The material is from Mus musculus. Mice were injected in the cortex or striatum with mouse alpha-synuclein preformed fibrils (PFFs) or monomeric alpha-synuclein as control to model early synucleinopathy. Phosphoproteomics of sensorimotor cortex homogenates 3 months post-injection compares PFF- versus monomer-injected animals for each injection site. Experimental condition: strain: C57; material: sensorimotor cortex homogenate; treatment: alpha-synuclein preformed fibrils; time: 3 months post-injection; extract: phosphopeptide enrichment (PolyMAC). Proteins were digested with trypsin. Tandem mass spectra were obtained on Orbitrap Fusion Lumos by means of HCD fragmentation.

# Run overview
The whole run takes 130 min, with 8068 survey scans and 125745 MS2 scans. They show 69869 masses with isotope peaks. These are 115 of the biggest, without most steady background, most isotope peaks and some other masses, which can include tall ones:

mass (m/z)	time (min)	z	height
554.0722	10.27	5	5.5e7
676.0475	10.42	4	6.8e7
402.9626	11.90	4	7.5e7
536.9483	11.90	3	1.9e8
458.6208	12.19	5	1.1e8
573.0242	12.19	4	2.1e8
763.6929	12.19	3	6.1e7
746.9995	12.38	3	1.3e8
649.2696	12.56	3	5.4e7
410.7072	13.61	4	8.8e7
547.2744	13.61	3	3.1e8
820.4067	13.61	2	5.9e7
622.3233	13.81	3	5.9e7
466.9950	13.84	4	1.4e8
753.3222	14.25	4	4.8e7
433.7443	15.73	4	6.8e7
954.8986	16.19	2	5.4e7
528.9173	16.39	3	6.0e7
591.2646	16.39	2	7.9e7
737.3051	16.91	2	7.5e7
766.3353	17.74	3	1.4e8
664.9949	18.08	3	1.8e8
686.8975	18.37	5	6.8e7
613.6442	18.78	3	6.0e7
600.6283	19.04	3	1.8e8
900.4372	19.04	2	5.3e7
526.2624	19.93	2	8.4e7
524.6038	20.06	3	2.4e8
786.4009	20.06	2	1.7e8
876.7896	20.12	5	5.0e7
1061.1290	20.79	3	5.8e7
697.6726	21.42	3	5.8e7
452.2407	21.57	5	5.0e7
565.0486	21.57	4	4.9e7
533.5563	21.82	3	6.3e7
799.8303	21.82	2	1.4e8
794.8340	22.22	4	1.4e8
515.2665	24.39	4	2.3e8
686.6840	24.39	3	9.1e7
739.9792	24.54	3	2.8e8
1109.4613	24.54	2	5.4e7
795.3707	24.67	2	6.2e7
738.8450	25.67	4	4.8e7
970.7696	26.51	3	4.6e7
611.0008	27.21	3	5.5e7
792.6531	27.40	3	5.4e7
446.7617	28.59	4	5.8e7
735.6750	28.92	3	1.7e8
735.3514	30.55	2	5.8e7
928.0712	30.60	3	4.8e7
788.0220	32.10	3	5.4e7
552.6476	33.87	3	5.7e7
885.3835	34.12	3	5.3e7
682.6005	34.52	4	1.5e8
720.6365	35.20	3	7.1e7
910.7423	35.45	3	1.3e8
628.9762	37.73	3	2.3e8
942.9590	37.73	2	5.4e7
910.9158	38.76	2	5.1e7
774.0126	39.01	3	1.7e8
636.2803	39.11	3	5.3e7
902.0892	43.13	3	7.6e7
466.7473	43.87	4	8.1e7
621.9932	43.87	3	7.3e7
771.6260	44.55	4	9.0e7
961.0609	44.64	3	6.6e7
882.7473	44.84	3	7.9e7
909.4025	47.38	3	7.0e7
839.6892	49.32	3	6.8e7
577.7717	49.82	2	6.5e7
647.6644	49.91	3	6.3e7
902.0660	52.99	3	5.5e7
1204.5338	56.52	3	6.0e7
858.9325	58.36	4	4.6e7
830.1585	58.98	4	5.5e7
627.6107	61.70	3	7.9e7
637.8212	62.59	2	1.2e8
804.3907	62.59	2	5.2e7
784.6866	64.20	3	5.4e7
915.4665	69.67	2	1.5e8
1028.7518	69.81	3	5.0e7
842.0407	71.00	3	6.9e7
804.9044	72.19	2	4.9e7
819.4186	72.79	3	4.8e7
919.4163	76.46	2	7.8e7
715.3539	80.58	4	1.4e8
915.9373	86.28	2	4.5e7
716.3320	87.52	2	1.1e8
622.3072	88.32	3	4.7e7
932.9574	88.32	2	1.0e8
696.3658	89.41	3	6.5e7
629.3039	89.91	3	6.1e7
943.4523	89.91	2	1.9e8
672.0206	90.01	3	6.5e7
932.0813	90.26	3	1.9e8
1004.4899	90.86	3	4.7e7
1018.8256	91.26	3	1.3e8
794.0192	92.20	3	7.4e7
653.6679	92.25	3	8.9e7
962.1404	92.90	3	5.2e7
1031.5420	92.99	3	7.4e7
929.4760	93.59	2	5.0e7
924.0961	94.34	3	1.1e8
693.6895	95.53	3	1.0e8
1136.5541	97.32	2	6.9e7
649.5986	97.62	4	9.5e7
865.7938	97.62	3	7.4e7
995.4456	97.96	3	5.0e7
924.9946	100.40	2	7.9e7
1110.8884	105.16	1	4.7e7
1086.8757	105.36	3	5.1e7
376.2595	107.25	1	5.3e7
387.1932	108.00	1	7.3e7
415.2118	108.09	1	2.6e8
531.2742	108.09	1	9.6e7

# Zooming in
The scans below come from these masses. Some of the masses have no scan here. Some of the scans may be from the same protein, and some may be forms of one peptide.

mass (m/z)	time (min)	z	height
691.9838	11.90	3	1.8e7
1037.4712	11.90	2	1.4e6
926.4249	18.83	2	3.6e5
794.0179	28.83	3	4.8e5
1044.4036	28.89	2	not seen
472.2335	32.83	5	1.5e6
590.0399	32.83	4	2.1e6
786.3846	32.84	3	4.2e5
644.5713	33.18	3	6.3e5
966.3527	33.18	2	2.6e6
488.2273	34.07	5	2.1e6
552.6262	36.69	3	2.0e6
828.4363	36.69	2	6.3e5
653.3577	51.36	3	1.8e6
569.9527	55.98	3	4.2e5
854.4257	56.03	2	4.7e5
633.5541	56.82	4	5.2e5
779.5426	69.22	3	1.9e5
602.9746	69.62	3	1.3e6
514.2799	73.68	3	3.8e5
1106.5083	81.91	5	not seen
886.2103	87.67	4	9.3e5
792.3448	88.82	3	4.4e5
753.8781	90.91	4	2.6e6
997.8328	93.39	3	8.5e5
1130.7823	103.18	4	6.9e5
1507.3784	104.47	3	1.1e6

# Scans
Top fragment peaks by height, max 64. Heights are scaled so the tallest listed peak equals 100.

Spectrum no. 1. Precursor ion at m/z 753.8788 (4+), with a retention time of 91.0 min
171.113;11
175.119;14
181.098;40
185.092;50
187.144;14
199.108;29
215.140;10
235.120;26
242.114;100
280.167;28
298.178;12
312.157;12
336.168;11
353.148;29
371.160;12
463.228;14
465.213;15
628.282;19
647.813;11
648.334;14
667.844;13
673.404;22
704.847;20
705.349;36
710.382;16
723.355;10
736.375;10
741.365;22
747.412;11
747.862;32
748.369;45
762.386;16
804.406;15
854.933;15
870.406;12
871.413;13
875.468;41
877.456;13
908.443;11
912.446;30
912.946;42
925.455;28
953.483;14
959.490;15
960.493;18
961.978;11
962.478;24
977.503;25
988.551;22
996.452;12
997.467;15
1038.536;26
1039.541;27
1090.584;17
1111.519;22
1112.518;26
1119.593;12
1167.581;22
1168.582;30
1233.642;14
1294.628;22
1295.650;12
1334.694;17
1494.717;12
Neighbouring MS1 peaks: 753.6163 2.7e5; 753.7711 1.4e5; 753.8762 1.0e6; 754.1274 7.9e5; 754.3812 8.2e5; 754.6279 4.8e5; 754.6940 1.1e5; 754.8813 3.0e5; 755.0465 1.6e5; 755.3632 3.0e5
Rank 1: VKEYQVETIVDTLC[+57.0215]TNMLSDKEQLR
Posterior probability: 0.99
Source protein: Cullin-associated NEDD8-dissociated protein 1 (Cand1, Q6ZQ38)
Matched peaks: 175.119 -> y1, 648.334 -> b5, 667.844 -> y11^2+, 673.404 -> y5, 747.412 -> b6, 747.862 -> y12^2+, 748.369 -> y12^2+ isotope, 804.406 -> y13^2+, 854.933 -> y14^2+, 875.468 -> y7, 912.446 -> y15^2+, 912.946 -> y15^2+ isotope, 959.490 -> b8-H2O, 960.493 -> b8-H2O isotope, 961.978 -> y16^2+, 962.478 -> y16^2+ isotope, 977.503 -> b8, 988.551 -> y8, 1090.584 -> b9, 1119.593 -> y9, 1233.642 -> y10, 1334.694 -> y11, 1494.717 -> y12

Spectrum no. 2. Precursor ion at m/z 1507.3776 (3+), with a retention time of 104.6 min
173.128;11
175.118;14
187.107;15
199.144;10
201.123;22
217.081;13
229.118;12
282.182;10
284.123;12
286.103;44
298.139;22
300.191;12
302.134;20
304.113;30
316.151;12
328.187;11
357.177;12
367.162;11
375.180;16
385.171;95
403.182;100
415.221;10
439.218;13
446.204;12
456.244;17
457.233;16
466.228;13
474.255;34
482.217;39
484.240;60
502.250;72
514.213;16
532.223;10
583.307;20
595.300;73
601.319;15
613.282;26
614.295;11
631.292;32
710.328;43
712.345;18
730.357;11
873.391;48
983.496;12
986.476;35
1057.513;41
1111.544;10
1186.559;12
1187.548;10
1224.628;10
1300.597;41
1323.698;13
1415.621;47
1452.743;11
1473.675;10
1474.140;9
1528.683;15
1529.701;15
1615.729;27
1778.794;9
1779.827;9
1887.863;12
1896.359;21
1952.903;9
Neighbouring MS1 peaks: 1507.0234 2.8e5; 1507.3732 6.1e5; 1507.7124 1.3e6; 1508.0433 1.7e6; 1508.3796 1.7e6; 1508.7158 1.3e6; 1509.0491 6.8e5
Rank 1: VSDTVVEPYNATLSVHQLVENTDETYSIDNEALYDIC[+57.0215]FR
Posterior probability: 0.99
Source protein: Tubulin beta-2A chain (Tubb2a, Q7TMM9)
Matched peaks: 173.128 -> TV-CO internal, 175.118 -> y1, 187.107 -> b2, 199.144 -> VV internal, 201.123 -> TV internal, 217.081 -> DT internal, 229.118 -> VE internal, 282.182 -> TVV-H2O internal, 284.123 -> b3-H2O, 286.103 -> SDT-H2O internal, 298.139 -> DTV-H2O internal, 300.191 -> TVV internal, 302.134 -> b3, 304.113 -> SDT internal, 316.151 -> DTV internal, 328.187 -> VVE internal, 385.171 -> b4-H2O, 403.182 -> b4, 415.221 -> DTVV internal, 446.204 -> PYNA internal, 456.244 -> LVEN internal, 474.255 -> a5, 482.217 -> y3, 484.240 -> b5-H2O, 502.250 -> b5, 583.307 -> b6-H2O, 595.300 -> y4, 601.319 -> b6, 710.328 -> y5, 712.345 -> b7-H2O, 730.357 -> b7, 873.391 -> y6, 986.476 -> y7, 1057.513 -> y8, 1186.559 -> y9, 1300.597 -> y10, 1415.621 -> y11, 1615.729 -> y13, 1778.794 -> y14

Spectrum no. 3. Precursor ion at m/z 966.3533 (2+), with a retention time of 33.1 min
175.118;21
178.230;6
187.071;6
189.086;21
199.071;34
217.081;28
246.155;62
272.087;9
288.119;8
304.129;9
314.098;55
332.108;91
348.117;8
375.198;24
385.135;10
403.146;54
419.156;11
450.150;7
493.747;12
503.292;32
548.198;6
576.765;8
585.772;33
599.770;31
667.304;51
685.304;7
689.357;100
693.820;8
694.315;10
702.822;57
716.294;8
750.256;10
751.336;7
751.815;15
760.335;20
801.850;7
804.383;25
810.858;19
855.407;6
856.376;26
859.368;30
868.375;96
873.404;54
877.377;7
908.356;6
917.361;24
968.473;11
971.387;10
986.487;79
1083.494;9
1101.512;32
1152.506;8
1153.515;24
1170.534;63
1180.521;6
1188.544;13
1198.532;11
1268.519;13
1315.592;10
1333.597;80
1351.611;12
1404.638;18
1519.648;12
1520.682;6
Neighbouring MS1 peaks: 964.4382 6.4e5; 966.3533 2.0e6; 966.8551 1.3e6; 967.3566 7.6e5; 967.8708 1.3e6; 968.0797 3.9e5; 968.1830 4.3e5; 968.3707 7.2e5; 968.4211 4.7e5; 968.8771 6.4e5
Rank 1: DTDAYS[+79.9663]DLS[+79.9663]DGEKEAR
Posterior probability: 0.99
Source protein: Protein FAM131B (Fam131b, Q3TY60)
Matched peaks: 175.118 -> y1, 187.071 -> DA internal, 189.086 -> a2, 199.071 -> b2-H2O, 217.081 -> b2, 246.155 -> y2, 288.119 -> TDA internal, 314.098 -> b3-H2O, 332.108 -> b3, 375.198 -> y3, 385.135 -> b4-H2O, 403.146 -> b4, 493.747 -> y9-H3PO4^2+, 503.292 -> y4, 548.198 -> b5-H2O, 689.357 -> y6, 716.294 -> y12-H3PO4^2+, 750.256 -> b7-H3PO4, 751.815 -> y13-H3PO4^2+, 804.383 -> y7, 873.404 -> y8-H3PO4, 917.361 -> precursor-H3PO4^2+, 971.387 -> y8, 986.487 -> y9-H3PO4, 1101.512 -> y10-H3PO4, 1268.519 -> y11-H3PO4

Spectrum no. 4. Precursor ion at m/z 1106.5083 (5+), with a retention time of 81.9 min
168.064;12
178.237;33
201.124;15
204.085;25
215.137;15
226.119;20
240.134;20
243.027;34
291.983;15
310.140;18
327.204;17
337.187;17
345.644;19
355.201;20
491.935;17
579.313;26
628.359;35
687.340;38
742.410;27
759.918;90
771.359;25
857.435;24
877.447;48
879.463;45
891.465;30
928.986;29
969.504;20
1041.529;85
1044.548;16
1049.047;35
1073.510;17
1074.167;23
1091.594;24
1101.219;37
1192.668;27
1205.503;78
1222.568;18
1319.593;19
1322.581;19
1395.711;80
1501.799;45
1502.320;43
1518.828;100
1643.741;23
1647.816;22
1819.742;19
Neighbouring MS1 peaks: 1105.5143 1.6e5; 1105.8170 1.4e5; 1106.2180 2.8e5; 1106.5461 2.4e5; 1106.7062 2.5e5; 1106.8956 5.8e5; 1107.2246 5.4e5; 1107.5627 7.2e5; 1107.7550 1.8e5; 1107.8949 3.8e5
Rank 1: none found

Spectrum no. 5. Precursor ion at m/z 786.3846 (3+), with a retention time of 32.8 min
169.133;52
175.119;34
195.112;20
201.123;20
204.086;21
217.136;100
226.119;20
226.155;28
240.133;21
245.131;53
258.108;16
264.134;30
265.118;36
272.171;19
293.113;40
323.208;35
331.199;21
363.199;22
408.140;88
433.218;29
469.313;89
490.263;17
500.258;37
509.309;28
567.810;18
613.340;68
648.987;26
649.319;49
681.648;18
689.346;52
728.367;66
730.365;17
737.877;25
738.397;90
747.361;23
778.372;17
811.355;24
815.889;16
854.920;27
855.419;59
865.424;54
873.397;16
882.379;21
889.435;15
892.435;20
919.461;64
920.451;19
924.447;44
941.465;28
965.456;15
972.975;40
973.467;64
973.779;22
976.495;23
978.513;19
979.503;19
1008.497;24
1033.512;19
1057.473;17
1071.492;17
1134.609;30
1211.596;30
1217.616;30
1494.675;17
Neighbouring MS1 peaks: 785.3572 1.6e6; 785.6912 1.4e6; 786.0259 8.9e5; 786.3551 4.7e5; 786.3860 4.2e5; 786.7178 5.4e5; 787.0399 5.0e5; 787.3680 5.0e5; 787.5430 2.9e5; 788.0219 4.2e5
Rank 1: YEDIKSKEEQELHDIHSTR
Posterior probability: 0.99
Source protein: Neuronal membrane glycoprotein M6-a (Gpm6a, P35802)
Matched peaks: 175.119 -> y1, 265.118 -> a2, 293.113 -> b2, 363.199 -> y3, 408.140 -> b3, 433.218 -> y7^2+, 500.258 -> y4, 613.340 -> y5, 649.319 -> b5, 728.367 -> y6, 747.361 -> y12^2+, 854.920 -> y14^2+, 865.424 -> y7, 978.513 -> y8

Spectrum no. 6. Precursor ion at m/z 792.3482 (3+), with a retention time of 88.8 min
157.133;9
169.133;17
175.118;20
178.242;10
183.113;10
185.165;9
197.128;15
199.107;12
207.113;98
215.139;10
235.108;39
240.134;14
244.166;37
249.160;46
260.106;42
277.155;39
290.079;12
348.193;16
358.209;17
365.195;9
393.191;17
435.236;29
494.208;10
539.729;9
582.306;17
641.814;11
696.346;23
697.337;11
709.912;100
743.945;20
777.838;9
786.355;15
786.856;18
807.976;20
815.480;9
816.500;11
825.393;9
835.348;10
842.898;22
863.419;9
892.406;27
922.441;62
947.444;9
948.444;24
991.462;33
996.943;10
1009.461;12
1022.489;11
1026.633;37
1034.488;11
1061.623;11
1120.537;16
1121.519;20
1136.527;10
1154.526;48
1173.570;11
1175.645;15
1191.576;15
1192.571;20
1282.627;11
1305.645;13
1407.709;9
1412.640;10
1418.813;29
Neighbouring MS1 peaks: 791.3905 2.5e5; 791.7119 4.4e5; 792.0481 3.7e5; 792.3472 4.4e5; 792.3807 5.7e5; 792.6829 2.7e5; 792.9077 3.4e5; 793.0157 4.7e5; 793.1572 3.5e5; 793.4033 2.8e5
Rank 1: SFMQVLC[+57.0215]EKYS[+79.9663]PENFPYR
Posterior probability: 0.99
Source protein: Tubulin-specific chaperone cofactor E-like protein (Tbcel, Q8C5W3)
Matched peaks: 175.118 -> y1, 207.113 -> a2, 235.108 -> b2, 435.236 -> y3, 494.208 -> b4, 582.306 -> y4, 641.814 -> y10-H3PO4^2+, 696.346 -> y5, 786.355 -> precursor-H2O^3+, 825.393 -> y6, 835.348 -> y12^2+, 842.898 -> y13-H3PO4^2+, 922.441 -> y7, 991.462 -> y8-H3PO4, 996.943 -> y15-NH3^2+, 1154.526 -> y9-H3PO4, 1282.627 -> y10-H3PO4

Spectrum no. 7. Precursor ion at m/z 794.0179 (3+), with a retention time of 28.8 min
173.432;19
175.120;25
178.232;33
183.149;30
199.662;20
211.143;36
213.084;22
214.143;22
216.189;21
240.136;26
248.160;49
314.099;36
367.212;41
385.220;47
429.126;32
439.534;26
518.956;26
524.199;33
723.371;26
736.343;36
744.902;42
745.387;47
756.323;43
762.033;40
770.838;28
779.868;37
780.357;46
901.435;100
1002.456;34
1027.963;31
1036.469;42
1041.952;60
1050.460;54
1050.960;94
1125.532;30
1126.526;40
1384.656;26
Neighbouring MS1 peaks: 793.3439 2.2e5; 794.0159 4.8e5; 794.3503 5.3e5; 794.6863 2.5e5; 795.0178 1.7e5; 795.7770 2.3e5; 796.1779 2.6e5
Rank 1: LPS[+79.9663]EDSLSSASTSHSENSVHTK
Posterior probability: 0.45
Alternative assignments: LPSEDS[+79.9663]LSSASTSHSENSVHTK - 0.40
Source protein: Phosphatidylinositol-3,5-bisphosphate 3-phosphatase MTMR2 (Mtmr2, Q9Z2D1)
Matched peaks (best match): 183.149 -> a2, 211.143 -> b2, 248.160 -> y2, 367.212 -> y3-H2O, 385.220 -> y3, 736.343 -> y14^2+, 756.323 -> y21^3+, 770.838 -> y15-H2O^2+, 779.868 -> y15^2+, 901.435 -> y8, 1036.469 -> y20-H3PO4^2+, 1125.532 -> y10, 1126.526 -> y10 isotope, 1384.656 -> y13

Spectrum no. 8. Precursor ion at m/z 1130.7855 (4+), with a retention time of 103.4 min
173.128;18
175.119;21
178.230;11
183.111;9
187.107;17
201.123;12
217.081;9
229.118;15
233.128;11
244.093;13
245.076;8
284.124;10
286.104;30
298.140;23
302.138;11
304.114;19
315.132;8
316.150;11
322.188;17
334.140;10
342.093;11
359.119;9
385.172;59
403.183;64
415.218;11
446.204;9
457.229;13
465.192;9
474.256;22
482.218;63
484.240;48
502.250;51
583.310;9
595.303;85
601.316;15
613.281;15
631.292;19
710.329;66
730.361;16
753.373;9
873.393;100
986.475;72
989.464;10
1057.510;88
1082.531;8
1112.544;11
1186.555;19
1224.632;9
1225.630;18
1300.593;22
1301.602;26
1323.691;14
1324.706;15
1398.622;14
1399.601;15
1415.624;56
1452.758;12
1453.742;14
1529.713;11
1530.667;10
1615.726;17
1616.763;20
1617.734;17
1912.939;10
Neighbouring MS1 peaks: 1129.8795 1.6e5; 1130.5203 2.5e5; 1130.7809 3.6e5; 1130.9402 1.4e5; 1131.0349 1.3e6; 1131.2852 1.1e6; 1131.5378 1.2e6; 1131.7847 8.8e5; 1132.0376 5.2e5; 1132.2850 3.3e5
Same neutral mass as scan 2, in a different charge state. The peaks in common include that scan's y5, y6, y7, y8, y9, y10, y11 and y13.
Rank 1: VSDTVVEPYNATLSVHQLVENTDETYSIDNEALYDIC[+57.0215]FR
Posterior probability: 0.90
Source protein: Tubulin beta-2A chain (Tubb2a, Q7TMM9)
Matched peaks: 173.128 -> TV-CO internal, 175.119 -> y1, 183.111 -> TV-H2O internal, 187.107 -> b2, 201.123 -> TV internal, 217.081 -> DT internal, 229.118 -> VE internal, 244.093 -> EN internal, 245.076 -> DE internal, 284.124 -> b3-H2O, 286.104 -> SDT-H2O internal, 298.140 -> DTV-H2O internal, 302.138 -> b3, 304.114 -> SDT internal, 315.132 -> NEA internal, 316.150 -> DTV internal, 322.188 -> y2, 359.119 -> DNE internal, 385.172 -> b4-H2O, 403.183 -> b4, 415.218 -> DTVV internal, 446.204 -> PYNA internal, 465.192 -> y3-NH3, 474.256 -> a5, 482.218 -> y3, 484.240 -> b5-H2O, 502.250 -> b5, 583.310 -> b6-H2O, 595.303 -> y4, 601.316 -> b6, 710.329 -> y5, 730.361 -> b7, 873.393 -> y6, 986.475 -> y7, 1057.510 -> y8, 1186.555 -> y9, 1300.593 -> y10, 1301.602 -> y10 isotope, 1415.624 -> y11, 1615.726 -> y13

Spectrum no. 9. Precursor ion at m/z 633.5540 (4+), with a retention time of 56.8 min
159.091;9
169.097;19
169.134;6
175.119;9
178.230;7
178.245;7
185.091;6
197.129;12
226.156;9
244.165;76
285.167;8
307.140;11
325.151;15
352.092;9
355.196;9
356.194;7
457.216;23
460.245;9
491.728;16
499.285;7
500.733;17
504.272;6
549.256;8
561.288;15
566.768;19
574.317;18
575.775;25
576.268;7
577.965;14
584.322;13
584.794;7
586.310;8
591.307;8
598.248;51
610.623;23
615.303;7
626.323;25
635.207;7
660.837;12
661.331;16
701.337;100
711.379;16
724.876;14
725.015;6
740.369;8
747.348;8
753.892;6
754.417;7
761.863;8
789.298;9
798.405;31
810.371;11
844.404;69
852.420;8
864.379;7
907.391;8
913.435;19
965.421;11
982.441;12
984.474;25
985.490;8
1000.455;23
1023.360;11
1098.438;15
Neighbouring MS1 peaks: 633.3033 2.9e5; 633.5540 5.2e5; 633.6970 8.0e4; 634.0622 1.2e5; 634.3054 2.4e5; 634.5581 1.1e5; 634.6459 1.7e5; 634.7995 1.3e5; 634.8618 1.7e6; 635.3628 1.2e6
Rank 1: RQPGFDPWKS[+79.9663]PENISHADQLK with an M+1 precursor
Posterior probability: 0.90
Source protein: Cyclin-dependent kinase-like 5 (Cdkl5, Q3UTQ8)
Matched peaks: 159.091 -> imm(W), 285.167 -> b2, 356.194 -> y6^2+, 504.272 -> y9-H2O^2+, 574.317 -> y5, 586.310 -> b5, 591.307 -> b10-H3PO4^2+, 610.623 -> y15^3+, 626.323 -> y11^2+, 660.837 -> y12-H3PO4^2+, 701.337 -> b6, 711.379 -> y6, 724.876 -> y13-H3PO4^2+, 798.405 -> b7, 984.474 -> b8

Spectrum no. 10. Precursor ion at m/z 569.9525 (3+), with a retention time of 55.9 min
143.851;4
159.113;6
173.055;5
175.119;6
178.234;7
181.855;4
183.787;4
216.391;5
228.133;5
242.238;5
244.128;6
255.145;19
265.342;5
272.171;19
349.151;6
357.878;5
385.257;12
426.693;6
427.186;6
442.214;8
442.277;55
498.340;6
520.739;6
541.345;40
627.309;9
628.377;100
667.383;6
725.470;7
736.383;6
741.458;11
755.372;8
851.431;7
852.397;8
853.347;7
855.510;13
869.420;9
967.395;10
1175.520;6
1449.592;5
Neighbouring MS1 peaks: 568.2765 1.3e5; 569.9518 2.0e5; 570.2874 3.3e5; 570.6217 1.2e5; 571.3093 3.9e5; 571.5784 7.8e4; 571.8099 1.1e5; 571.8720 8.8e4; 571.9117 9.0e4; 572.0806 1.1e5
Rank 1: S[+79.9663]NSKDIQNLSVGLPR
Posterior probability: 0.60
Alternative assignments: SNS[+79.9663]KDIQNLSVGLPR - 0.40
Source protein: Cyclin-dependent kinase-like 5 (Cdkl5, Q3UTQ8)
Matched peaks (best match): 175.119 -> y1, 228.133 -> NL internal, 244.128 -> KD internal, 255.145 -> y2-NH3, 272.171 -> y2, 385.257 -> y3, 442.277 -> y4, 541.345 -> y5, 627.309 -> b6-H3PO4, 628.377 -> y6, 741.458 -> y7, 755.372 -> b7-H3PO4, 853.347 -> b7, 855.510 -> y8, 869.420 -> b8-H3PO4, 967.395 -> b8

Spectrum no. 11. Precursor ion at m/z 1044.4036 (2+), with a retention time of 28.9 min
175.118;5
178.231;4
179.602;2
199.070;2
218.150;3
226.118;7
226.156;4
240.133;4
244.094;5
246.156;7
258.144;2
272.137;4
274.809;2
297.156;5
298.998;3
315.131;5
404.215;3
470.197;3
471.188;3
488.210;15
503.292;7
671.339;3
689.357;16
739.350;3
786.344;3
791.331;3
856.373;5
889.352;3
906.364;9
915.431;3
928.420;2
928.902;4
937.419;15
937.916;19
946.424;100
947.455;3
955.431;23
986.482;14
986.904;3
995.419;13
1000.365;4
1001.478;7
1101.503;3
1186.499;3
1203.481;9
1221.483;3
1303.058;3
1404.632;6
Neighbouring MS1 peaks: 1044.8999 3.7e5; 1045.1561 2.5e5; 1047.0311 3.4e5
Relative to scan 3, this peptide measures about 156.10 Da heavier. The peaks in common include scan 3's y1, y2, y4 and y6. Shifted by that mass: that scan's b3 to 488.210 (b4 here).
Rank 1: RDTDAYS[+79.9663]DLS[+79.9663]DGEKEAR
Posterior probability: 0.95
Source protein: Protein FAM131B (Fam131b, Q3TY60)
Matched peaks: 175.118 -> y1, 246.156 -> y2, 272.137 -> b2, 470.197 -> b4-H2O, 471.188 -> b4-NH3, 488.210 -> b4, 503.292 -> y4, 671.339 -> y6-H2O, 689.357 -> y6, 791.331 -> b7-H3PO4, 906.364 -> b8-H3PO4, 986.482 -> y9-H3PO4, 995.419 -> precursor-H3PO4^2+, 1101.503 -> y10-H3PO4

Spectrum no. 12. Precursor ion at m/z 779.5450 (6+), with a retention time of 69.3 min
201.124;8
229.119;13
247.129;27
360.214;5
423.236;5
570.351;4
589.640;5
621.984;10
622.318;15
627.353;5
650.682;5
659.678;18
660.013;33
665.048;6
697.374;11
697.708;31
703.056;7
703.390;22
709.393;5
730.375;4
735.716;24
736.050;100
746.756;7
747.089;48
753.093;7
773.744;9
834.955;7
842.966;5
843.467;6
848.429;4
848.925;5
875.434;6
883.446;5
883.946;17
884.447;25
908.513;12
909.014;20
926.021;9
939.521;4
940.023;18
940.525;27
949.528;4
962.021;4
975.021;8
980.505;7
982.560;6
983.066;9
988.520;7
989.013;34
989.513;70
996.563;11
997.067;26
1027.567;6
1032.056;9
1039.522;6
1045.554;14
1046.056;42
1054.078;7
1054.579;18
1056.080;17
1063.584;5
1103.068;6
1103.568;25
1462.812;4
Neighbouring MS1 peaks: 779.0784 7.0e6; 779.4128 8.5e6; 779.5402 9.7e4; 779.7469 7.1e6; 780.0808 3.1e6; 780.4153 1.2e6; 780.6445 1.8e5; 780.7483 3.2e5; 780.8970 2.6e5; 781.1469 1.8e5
Rank 1: no confident match

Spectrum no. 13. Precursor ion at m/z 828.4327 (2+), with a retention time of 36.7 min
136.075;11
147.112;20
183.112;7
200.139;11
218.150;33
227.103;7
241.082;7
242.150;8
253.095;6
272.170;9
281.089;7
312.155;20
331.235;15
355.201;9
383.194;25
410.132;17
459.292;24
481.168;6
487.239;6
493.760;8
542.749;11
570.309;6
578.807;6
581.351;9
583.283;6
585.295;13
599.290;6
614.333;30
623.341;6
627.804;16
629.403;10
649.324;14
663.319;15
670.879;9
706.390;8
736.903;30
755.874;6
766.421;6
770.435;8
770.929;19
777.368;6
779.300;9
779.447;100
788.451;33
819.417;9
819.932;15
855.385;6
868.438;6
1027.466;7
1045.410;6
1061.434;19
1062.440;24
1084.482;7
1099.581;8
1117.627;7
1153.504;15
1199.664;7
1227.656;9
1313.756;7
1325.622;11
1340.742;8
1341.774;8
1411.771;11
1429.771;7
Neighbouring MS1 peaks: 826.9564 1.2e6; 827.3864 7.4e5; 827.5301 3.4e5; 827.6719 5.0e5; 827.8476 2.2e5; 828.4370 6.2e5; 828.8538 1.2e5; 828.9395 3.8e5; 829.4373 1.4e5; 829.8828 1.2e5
Rank 1: LKRNS[+79.9663]NAYGIGALAK
Posterior probability: 0.99
Source protein: Protein FAM131B (Fam131b, Q3TY60)
Matched peaks: 136.075 -> imm(Y), 147.112 -> y1, 200.139 -> y2-H2O, 218.150 -> y2, 242.150 -> IGA internal, 331.235 -> y3, 459.292 -> y5, 493.760 -> b9-H3PO4^2+, 542.749 -> b9^2+, 578.807 -> b11-H3PO4^2+, 581.351 -> b5-H3PO4, 599.290 -> b10^2+, 614.333 -> b12-H3PO4^2+, 627.804 -> b11^2+, 629.403 -> y7, 663.319 -> b12^2+, 670.879 -> b13-H3PO4^2+, 706.390 -> b14-H3PO4^2+, 766.421 -> b7-H3PO4, 779.447 -> precursor-H3PO4^2+, 819.417 -> precursor-H2O^2+, 819.932 -> precursor-NH3^2+, 1027.466 -> b8, 1084.482 -> b9, 1099.581 -> b10-H3PO4, 1227.656 -> b12-H3PO4, 1325.622 -> b12, 1340.742 -> b13-H3PO4, 1411.771 -> b14-H3PO4

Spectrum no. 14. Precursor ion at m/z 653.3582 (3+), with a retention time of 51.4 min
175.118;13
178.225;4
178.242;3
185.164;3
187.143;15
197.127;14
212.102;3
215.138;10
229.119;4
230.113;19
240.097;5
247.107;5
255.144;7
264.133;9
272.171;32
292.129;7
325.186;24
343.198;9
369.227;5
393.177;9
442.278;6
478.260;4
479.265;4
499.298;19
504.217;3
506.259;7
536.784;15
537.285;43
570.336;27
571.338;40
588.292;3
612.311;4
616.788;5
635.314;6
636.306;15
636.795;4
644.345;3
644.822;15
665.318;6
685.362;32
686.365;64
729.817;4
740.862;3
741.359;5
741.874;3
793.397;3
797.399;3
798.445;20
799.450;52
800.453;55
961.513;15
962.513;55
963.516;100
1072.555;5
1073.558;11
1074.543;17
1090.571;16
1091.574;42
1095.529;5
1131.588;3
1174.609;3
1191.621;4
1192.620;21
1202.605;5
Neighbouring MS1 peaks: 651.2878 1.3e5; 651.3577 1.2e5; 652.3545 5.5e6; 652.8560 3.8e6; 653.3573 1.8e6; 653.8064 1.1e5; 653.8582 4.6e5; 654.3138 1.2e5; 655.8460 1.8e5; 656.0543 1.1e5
Rank 1: SGRLTERDGGFVIAGLGPR
Posterior probability: 0.90
Source protein: Uncharacterized protein (0610038B21Rik, Q9DCH0)
Matched peaks: 175.118 -> y1, 255.144 -> y2-NH3, 272.171 -> y2, 325.186 -> GLGP internal, 442.278 -> y4, 499.298 -> y5, 570.336 -> y6
Looks chimeric with: ITQYLDAGGIPR, charge 2, m/z 652.35; its peaks: 215.138 -> b2, 343.198 -> b3, 506.259 -> b4, 685.362 -> y7, 798.445 -> y8, 961.513 -> y9

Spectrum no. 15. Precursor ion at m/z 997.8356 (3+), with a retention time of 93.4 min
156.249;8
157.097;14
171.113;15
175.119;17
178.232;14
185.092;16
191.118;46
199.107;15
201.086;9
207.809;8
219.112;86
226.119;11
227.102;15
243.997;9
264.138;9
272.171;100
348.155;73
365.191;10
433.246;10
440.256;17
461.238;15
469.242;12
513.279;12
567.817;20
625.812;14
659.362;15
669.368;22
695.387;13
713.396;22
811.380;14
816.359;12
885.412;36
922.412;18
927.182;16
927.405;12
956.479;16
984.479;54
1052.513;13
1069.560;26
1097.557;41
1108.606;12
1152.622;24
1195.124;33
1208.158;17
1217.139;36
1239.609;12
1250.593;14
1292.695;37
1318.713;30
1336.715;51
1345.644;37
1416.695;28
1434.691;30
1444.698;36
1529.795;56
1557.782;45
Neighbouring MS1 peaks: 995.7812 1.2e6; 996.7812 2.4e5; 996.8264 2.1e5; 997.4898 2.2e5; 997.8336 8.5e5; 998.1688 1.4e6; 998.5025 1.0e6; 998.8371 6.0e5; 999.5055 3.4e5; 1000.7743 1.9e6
Rank 1: FAELPEFRPEEVLPSPTLQSLATS[+79.9663]PR
Posterior probability: 0.80
Alternative assignments: FAELPEFRPEEVLPSPTLQSLAT[+79.9663]SPR - 0.05
Source protein: Protein capicua homolog (Cic, Q924A2)
Matched peaks (best match): 157.097 -> PS-CO internal, 171.113 -> PT-CO internal, 175.119 -> y1, 185.092 -> PS internal, 191.118 -> a2, 199.107 -> PT internal, 201.086 -> AE internal, 219.112 -> b2, 227.102 -> PE internal, 272.171 -> y2, 348.155 -> b3, 433.246 -> a4, 461.238 -> b4, 513.279 -> y5-H3PO4, 625.812 -> y11^2+, 713.396 -> y7-H3PO4, 811.380 -> y7, 922.412 -> y8-NH3, 1052.513 -> y9, 1069.560 -> b9-H2O, 1152.622 -> y11-H3PO4, 1217.139 -> y22-H3PO4^2+, 1250.593 -> y11, 1336.715 -> y13-H3PO4, 1345.644 -> b11, 1416.695 -> y13-H2O, 1434.691 -> y13, 1444.698 -> b12, 1529.795 -> y14-H2O, 1557.782 -> b13

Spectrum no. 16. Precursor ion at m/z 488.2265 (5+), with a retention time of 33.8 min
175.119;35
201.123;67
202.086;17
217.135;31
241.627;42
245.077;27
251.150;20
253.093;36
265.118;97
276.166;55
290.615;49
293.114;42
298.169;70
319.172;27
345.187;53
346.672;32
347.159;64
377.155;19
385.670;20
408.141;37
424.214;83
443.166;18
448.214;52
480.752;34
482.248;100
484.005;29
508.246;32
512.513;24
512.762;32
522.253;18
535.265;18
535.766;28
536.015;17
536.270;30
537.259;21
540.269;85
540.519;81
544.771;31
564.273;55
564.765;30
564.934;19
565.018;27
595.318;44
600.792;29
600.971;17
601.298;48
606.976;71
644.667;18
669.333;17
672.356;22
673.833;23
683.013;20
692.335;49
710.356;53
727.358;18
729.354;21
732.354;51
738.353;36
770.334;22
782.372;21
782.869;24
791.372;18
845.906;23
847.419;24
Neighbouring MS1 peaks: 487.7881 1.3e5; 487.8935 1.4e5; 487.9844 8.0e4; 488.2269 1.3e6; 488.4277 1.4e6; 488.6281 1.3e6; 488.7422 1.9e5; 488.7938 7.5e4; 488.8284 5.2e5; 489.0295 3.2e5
Against scan 5, the neutral mass is about 79.96 Da heavier. The peaks in common include that scan's b2, b3 and y1. Moved by the same mass: scan 5's y3 to 443.166.
Rank 1: YEDIKSKEEQELHDIHS[+79.9663]TR
Posterior probability: 0.95
Source protein: Neuronal membrane glycoprotein M6-a (Gpm6a, P35802)
Matched peaks: 175.119 -> y1, 241.627 -> y4-H3PO4^2+, 265.118 -> a2, 276.166 -> y2, 290.615 -> y4^2+, 293.114 -> b2, 298.169 -> y5-H3PO4^2+, 345.187 -> y3-H3PO4, 347.159 -> y5^2+, 408.141 -> b3, 424.214 -> b7-NH3^2+, 443.166 -> y3, 480.752 -> y8-H3PO4^2+, 482.248 -> y4-H3PO4, 673.833 -> y11-H3PO4^2+, 710.356 -> y6-H3PO4, 738.353 -> b12-NH3^2+, 845.906 -> y14-H3PO4^2+, 847.419 -> b7-NH3

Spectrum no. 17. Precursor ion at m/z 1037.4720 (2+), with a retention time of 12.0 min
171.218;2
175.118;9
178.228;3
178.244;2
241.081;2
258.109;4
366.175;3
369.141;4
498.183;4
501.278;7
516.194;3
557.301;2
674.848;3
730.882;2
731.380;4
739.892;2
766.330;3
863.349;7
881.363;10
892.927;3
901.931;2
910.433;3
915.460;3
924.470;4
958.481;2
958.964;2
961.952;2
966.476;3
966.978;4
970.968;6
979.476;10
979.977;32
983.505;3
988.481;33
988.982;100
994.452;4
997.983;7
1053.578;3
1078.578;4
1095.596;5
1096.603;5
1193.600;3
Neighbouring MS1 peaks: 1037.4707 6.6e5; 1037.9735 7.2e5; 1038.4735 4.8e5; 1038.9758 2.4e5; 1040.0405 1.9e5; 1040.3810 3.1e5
Rank 1: EEQELHDIHSTRS[+79.9663]KER
Posterior probability: 0.60
Alternative assignments: EEQELHDIHS[+79.9663]TRSKER - 0.20; EEQELHDIHST[+79.9663]RSKER - 0.10
Source protein: Neuronal membrane glycoprotein M6-a (Gpm6a, P35802)
Matched peaks (best match): 175.118 -> y1, 241.081 -> b2-H2O, 366.175 -> LHD internal, 369.141 -> b3-H2O, 498.183 -> b4-H2O, 501.278 -> y4-H3PO4, 516.194 -> b4, 730.882 -> y12-H3PO4^2+, 731.380 -> y12-H3PO4^2+ isotope, 766.330 -> b6, 863.349 -> b7-H2O, 881.363 -> b7, 988.481 -> precursor-H3PO4^2+, 994.452 -> b8, 1095.596 -> y9-H3PO4, 1096.603 -> y9-H3PO4 isotope, 1193.600 -> y9

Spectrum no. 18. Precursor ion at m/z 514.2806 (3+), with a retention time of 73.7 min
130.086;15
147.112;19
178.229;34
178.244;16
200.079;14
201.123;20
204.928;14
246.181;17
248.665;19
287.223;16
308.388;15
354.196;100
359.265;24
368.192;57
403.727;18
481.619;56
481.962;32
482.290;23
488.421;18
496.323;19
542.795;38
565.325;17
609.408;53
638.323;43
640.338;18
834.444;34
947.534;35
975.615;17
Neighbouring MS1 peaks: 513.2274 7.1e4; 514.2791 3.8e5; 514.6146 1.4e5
Rank 1: DSRPLS[+79.9663]PVLHLVK
Posterior probability: 0.90
Alternative assignments: DS[+79.9663]RPLSPVLHLVK - 0.05
Source protein: SEC24 homolog B, COPII coat complex component (Sec24b, Q80ZX0)
Matched peaks (best match): 130.086 -> y1-NH3, 147.112 -> y1, 246.181 -> y2, 248.665 -> y4^2+, 359.265 -> y3, 368.192 -> b7-H3PO4^2+, 481.619 -> precursor-H3PO4^3+, 496.323 -> y4, 542.795 -> b10-H3PO4^2+, 609.408 -> y5, 638.323 -> b6-H3PO4, 834.444 -> b8-H3PO4, 947.534 -> b9-H3PO4

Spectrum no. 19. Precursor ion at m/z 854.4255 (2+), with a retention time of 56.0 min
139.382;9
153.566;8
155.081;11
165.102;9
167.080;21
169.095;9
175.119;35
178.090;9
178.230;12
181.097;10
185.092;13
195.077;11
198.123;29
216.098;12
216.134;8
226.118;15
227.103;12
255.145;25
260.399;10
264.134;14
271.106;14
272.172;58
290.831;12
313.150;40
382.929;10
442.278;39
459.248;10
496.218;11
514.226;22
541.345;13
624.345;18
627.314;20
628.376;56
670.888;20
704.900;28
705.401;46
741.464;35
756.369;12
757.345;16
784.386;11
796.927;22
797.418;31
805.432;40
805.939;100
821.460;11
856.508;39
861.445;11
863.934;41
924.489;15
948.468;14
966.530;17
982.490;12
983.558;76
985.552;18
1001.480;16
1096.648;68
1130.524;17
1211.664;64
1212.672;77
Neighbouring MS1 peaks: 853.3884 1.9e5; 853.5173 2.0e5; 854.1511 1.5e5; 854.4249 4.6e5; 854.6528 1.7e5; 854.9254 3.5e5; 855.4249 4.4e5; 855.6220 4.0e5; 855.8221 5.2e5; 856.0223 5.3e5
Rank 1: SNS[+79.9663]KDIQNLSVGLPR
Posterior probability: 0.90
Alternative assignments: S[+79.9663]NSKDIQNLSVGLPR - 0.05
Source protein: Cyclin-dependent kinase-like 5 (Cdkl5, Q3UTQ8)
Matched peaks (best match): 175.119 -> y1, 255.145 -> y2-NH3, 271.106 -> b3-H3PO4, 272.172 -> y2, 442.278 -> y4, 514.226 -> b5-H3PO4, 541.345 -> y5, 627.314 -> b6-H3PO4, 628.376 -> y6, 704.900 -> y13-H3PO4^2+, 705.401 -> y13-H3PO4^2+ isotope, 741.464 -> y7, 805.432 -> precursor-H3PO4^2+, 966.530 -> y9-NH3, 982.490 -> b9-H3PO4, 983.558 -> y9, 1096.648 -> y10, 1211.664 -> y11, 1212.672 -> y11 isotope

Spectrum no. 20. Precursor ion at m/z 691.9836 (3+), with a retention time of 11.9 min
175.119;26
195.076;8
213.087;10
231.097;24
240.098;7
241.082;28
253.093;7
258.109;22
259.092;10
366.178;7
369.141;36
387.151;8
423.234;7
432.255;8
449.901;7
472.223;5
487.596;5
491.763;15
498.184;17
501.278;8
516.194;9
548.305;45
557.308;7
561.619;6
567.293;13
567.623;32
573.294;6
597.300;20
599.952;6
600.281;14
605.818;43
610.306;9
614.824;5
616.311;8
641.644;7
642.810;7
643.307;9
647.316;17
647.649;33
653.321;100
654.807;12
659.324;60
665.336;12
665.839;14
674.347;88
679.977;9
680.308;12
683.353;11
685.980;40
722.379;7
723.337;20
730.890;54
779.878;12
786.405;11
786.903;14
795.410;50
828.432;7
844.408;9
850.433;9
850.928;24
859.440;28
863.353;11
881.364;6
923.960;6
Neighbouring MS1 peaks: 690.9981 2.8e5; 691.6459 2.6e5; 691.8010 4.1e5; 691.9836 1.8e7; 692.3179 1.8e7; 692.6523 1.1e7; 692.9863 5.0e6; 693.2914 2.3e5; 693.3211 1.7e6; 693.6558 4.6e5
Rank 1: EEQELHDIHSTRS[+79.9663]KER
Posterior probability: 0.45
Alternative assignments: EEQELHDIHS[+79.9663]TRSKER - 0.40; EEQELHDIHST[+79.9663]RSKER - 0.10
Source protein: Neuronal membrane glycoprotein M6-a (Gpm6a, P35802)
Matched peaks (best match): 175.119 -> y1, 231.097 -> a2, 240.098 -> EQ-H2O internal, 241.082 -> b2-H2O, 253.093 -> HD internal, 258.109 -> EQ internal, 259.092 -> b2, 366.178 -> LHD internal, 369.141 -> b3-H2O, 387.151 -> b3, 423.234 -> y7-H3PO4^2+, 432.255 -> y3, 472.223 -> y7^2+, 491.763 -> y8-H3PO4^2+, 498.184 -> b4-H2O, 501.278 -> y4-H3PO4, 516.194 -> b4, 548.305 -> y9-H3PO4^2+, 605.818 -> y10-H3PO4^2+, 654.807 -> y10^2+, 659.324 -> precursor-H3PO4^3+, 674.347 -> y11-H3PO4^2+, 685.980 -> precursor-H2O^3+, 723.337 -> y11^2+, 730.890 -> y12-H3PO4^2+, 779.878 -> y12^2+, 795.410 -> y13-H3PO4^2+, 844.408 -> y13^2+, 859.440 -> y14-H3PO4^2+, 863.353 -> b7-H2O, 881.364 -> b7, 923.960 -> y15-H3PO4^2+

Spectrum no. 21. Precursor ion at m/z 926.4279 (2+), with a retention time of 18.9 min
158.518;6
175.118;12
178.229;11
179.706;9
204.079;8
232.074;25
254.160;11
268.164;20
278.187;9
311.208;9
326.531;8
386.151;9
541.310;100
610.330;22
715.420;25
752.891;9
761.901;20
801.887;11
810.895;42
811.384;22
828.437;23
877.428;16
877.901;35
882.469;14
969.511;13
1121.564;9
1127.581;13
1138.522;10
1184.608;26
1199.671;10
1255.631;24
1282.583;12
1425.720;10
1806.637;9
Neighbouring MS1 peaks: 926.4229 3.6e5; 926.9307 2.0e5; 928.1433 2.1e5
Rank 1: AC[+57.0215]PGLAGSASGSKS[+79.9663]PPATR
Posterior probability: 0.95
Source protein: Protein capicua homolog (Cic, Q924A2)
Matched peaks: 175.118 -> y1, 204.079 -> a2, 232.074 -> b2, 268.164 -> PGL internal, 386.151 -> b4, 541.310 -> y5, 610.330 -> y6-H3PO4, 761.901 -> y17-H3PO4^2+, 801.887 -> y17-H2O^2+, 810.895 -> y17^2+, 877.428 -> precursor-H3PO4^2+, 882.469 -> y9-H3PO4, 969.511 -> y10-H3PO4, 1127.581 -> y12-H3PO4, 1138.522 -> y11, 1184.608 -> y13-H3PO4, 1255.631 -> y14-H3PO4, 1282.583 -> y13, 1425.720 -> y16-H3PO4

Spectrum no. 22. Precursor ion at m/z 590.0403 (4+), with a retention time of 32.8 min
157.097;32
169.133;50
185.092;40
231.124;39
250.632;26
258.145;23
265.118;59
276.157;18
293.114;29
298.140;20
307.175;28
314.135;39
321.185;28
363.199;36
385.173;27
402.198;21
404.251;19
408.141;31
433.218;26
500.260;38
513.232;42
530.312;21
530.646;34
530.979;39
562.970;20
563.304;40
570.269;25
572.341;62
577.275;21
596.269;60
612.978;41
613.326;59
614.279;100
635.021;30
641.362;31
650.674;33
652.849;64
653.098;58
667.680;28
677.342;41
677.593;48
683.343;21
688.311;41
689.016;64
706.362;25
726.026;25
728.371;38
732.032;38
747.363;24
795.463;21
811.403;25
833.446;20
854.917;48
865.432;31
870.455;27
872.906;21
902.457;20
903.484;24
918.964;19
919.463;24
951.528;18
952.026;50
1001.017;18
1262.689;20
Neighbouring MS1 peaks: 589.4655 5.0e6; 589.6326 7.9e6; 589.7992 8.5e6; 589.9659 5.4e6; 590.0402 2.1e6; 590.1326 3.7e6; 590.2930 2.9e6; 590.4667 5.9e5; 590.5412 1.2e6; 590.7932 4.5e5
The same neutral mass as scan 5, at another charge and at about the same time. Recurring here: that scan's b2, b3, y3, y4, y6, y7, y7^2+ and y14^2+.
Rank 1: YEDIKSKEEQELHDIHSTR
Posterior probability: 0.99
Source protein: Neuronal membrane glycoprotein M6-a (Gpm6a, P35802)
Matched peaks: 250.632 -> y4^2+, 265.118 -> a2, 293.114 -> b2, 307.175 -> y5^2+, 363.199 -> y3, 408.141 -> b3, 433.218 -> y7^2+, 500.260 -> y4, 612.978 -> y15^3+, 650.674 -> y16^3+, 689.016 -> y17^3+, 728.371 -> y6, 732.032 -> y18^3+, 811.403 -> y13^2+, 854.917 -> y14^2+, 865.432 -> y7, 872.906 -> b14^2+, 918.964 -> y15^2+, 919.463 -> y15^2+ isotope

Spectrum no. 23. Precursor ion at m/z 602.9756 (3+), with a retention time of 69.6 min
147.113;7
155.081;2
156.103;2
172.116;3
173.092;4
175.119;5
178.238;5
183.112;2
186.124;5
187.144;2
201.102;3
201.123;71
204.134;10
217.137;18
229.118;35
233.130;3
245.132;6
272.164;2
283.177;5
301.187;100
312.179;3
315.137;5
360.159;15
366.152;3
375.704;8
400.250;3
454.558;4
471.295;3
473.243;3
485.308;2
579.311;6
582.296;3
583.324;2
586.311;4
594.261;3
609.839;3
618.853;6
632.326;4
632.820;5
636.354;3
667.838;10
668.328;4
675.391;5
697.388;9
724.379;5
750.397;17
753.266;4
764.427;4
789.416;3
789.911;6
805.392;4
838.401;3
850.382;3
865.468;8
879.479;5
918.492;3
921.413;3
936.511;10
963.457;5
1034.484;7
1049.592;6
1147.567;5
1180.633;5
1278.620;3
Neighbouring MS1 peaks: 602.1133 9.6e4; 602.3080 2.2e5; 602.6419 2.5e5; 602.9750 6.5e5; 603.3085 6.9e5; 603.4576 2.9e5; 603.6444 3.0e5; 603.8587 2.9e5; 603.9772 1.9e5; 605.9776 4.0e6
Rank 1: DIMLATGKLS[+79.9663]PDAIPGK
Posterior probability: 0.98
Source protein: Fatty acid synthase (Fasn, P19096)
Matched peaks: 147.113 -> y1, 155.081 -> PG internal, 173.092 -> AT internal, 186.124 -> y2-H2O, 201.123 -> a2, 204.134 -> y2, 217.137 -> IM-CO internal, 229.118 -> b2, 245.132 -> IM internal, 283.177 -> y3-H2O, 301.187 -> y3, 360.159 -> b3, 473.243 -> b4, 485.308 -> y5, 618.853 -> y13-H3PO4^2+, 632.326 -> y12^2+, 667.838 -> y13^2+, 675.391 -> y14-H3PO4^2+, 697.388 -> y7, 724.379 -> y14^2+

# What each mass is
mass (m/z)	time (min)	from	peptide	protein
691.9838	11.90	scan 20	EEQELHDIHSTRS[+79.9663]KER (site uncertain)	Gpm6a
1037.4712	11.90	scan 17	EEQELHDIHSTRS[+79.9663]KER (site uncertain)	Gpm6a
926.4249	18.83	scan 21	AC[+57.0215]PGLAGSASGSKS[+79.9663]PPATR	Cic
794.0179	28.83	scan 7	LPS[+79.9663]EDSLSSASTSHSENSVHTK (site uncertain)	Mtmr2
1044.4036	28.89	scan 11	RDTDAYS[+79.9663]DLS[+79.9663]DGEKEAR	Fam131b
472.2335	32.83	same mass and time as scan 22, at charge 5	YEDIKSKEEQELHDIHSTR	Gpm6a
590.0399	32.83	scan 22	YEDIKSKEEQELHDIHSTR	Gpm6a
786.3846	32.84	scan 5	YEDIKSKEEQELHDIHSTR	Gpm6a
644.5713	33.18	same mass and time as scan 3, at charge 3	DTDAYS[+79.9663]DLS[+79.9663]DGEKEAR	Fam131b
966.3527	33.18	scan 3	DTDAYS[+79.9663]DLS[+79.9663]DGEKEAR	Fam131b
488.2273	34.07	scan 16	YEDIKSKEEQELHDIHS[+79.9663]TR	Gpm6a
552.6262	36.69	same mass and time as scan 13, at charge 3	LKRNS[+79.9663]NAYGIGALAK	Fam131b
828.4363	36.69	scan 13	LKRNS[+79.9663]NAYGIGALAK	Fam131b
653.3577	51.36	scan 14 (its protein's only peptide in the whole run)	SGRLTERDGGFVIAGLGPR	Uncharacterized protein (Q9DCH0) (rests on one peptide)
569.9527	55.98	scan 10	S[+79.9663]NSKDIQNLSVGLPR (site uncertain)	Cdkl5
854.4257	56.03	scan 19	SNS[+79.9663]KDIQNLSVGLPR (site uncertain)	Cdkl5
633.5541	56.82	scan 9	RQPGFDPWKS[+79.9663]PENISHADQLK with an M+1 precursor	Cdkl5
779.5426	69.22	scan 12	not assigned	-
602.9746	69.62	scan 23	DIMLATGKLS[+79.9663]PDAIPGK	Fasn
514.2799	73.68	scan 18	DSRPLS[+79.9663]PVLHLVK (site uncertain)	Sec24b
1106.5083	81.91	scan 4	not assigned	-
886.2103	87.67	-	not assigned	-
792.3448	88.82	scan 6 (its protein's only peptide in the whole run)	SFMQVLC[+57.0215]EKYS[+79.9663]PENFPYR	Tbcel (rests on one peptide)
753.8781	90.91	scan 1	VKEYQVETIVDTLC[+57.0215]TNMLSDKEQLR	Cand1
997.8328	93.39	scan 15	FAELPEFRPEEVLPSPTLQSLATS[+79.9663]PR (site uncertain)	Cic
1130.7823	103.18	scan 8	VSDTVVEPYNATLSVHQLVENTDETYSIDNEALYDIC[+57.0215]FR	Tubb2a
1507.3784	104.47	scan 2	VSDTVVEPYNATLSVHQLVENTDETYSIDNEALYDIC[+57.0215]FR	Tubb2a

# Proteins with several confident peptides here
- Scans 3, 11 and 13: 3 peptides of Protein FAM131B (Fam131b, Q3TY60). These scans cover residues 43-57 and 108-124 of its 332 residues.
- Scans 5, 16, 17, 20 and 22: 2 peptides of Neuronal membrane glycoprotein M6-a (Gpm6a, P35802). These scans cover residues 251-273 of its 278 residues.
- Scans 9, 10 and 19: 2 peptides of Cyclin-dependent kinase-like 5 (Cdkl5, Q3UTQ8). These scans cover residues 341-355 and 752-772 of its 938 residues.
- Scans 15 and 21: 2 peptides of Protein capicua homolog (Cic, Q924A2). These scans cover residues 7-25 and 2261-2286 of its 2510 residues.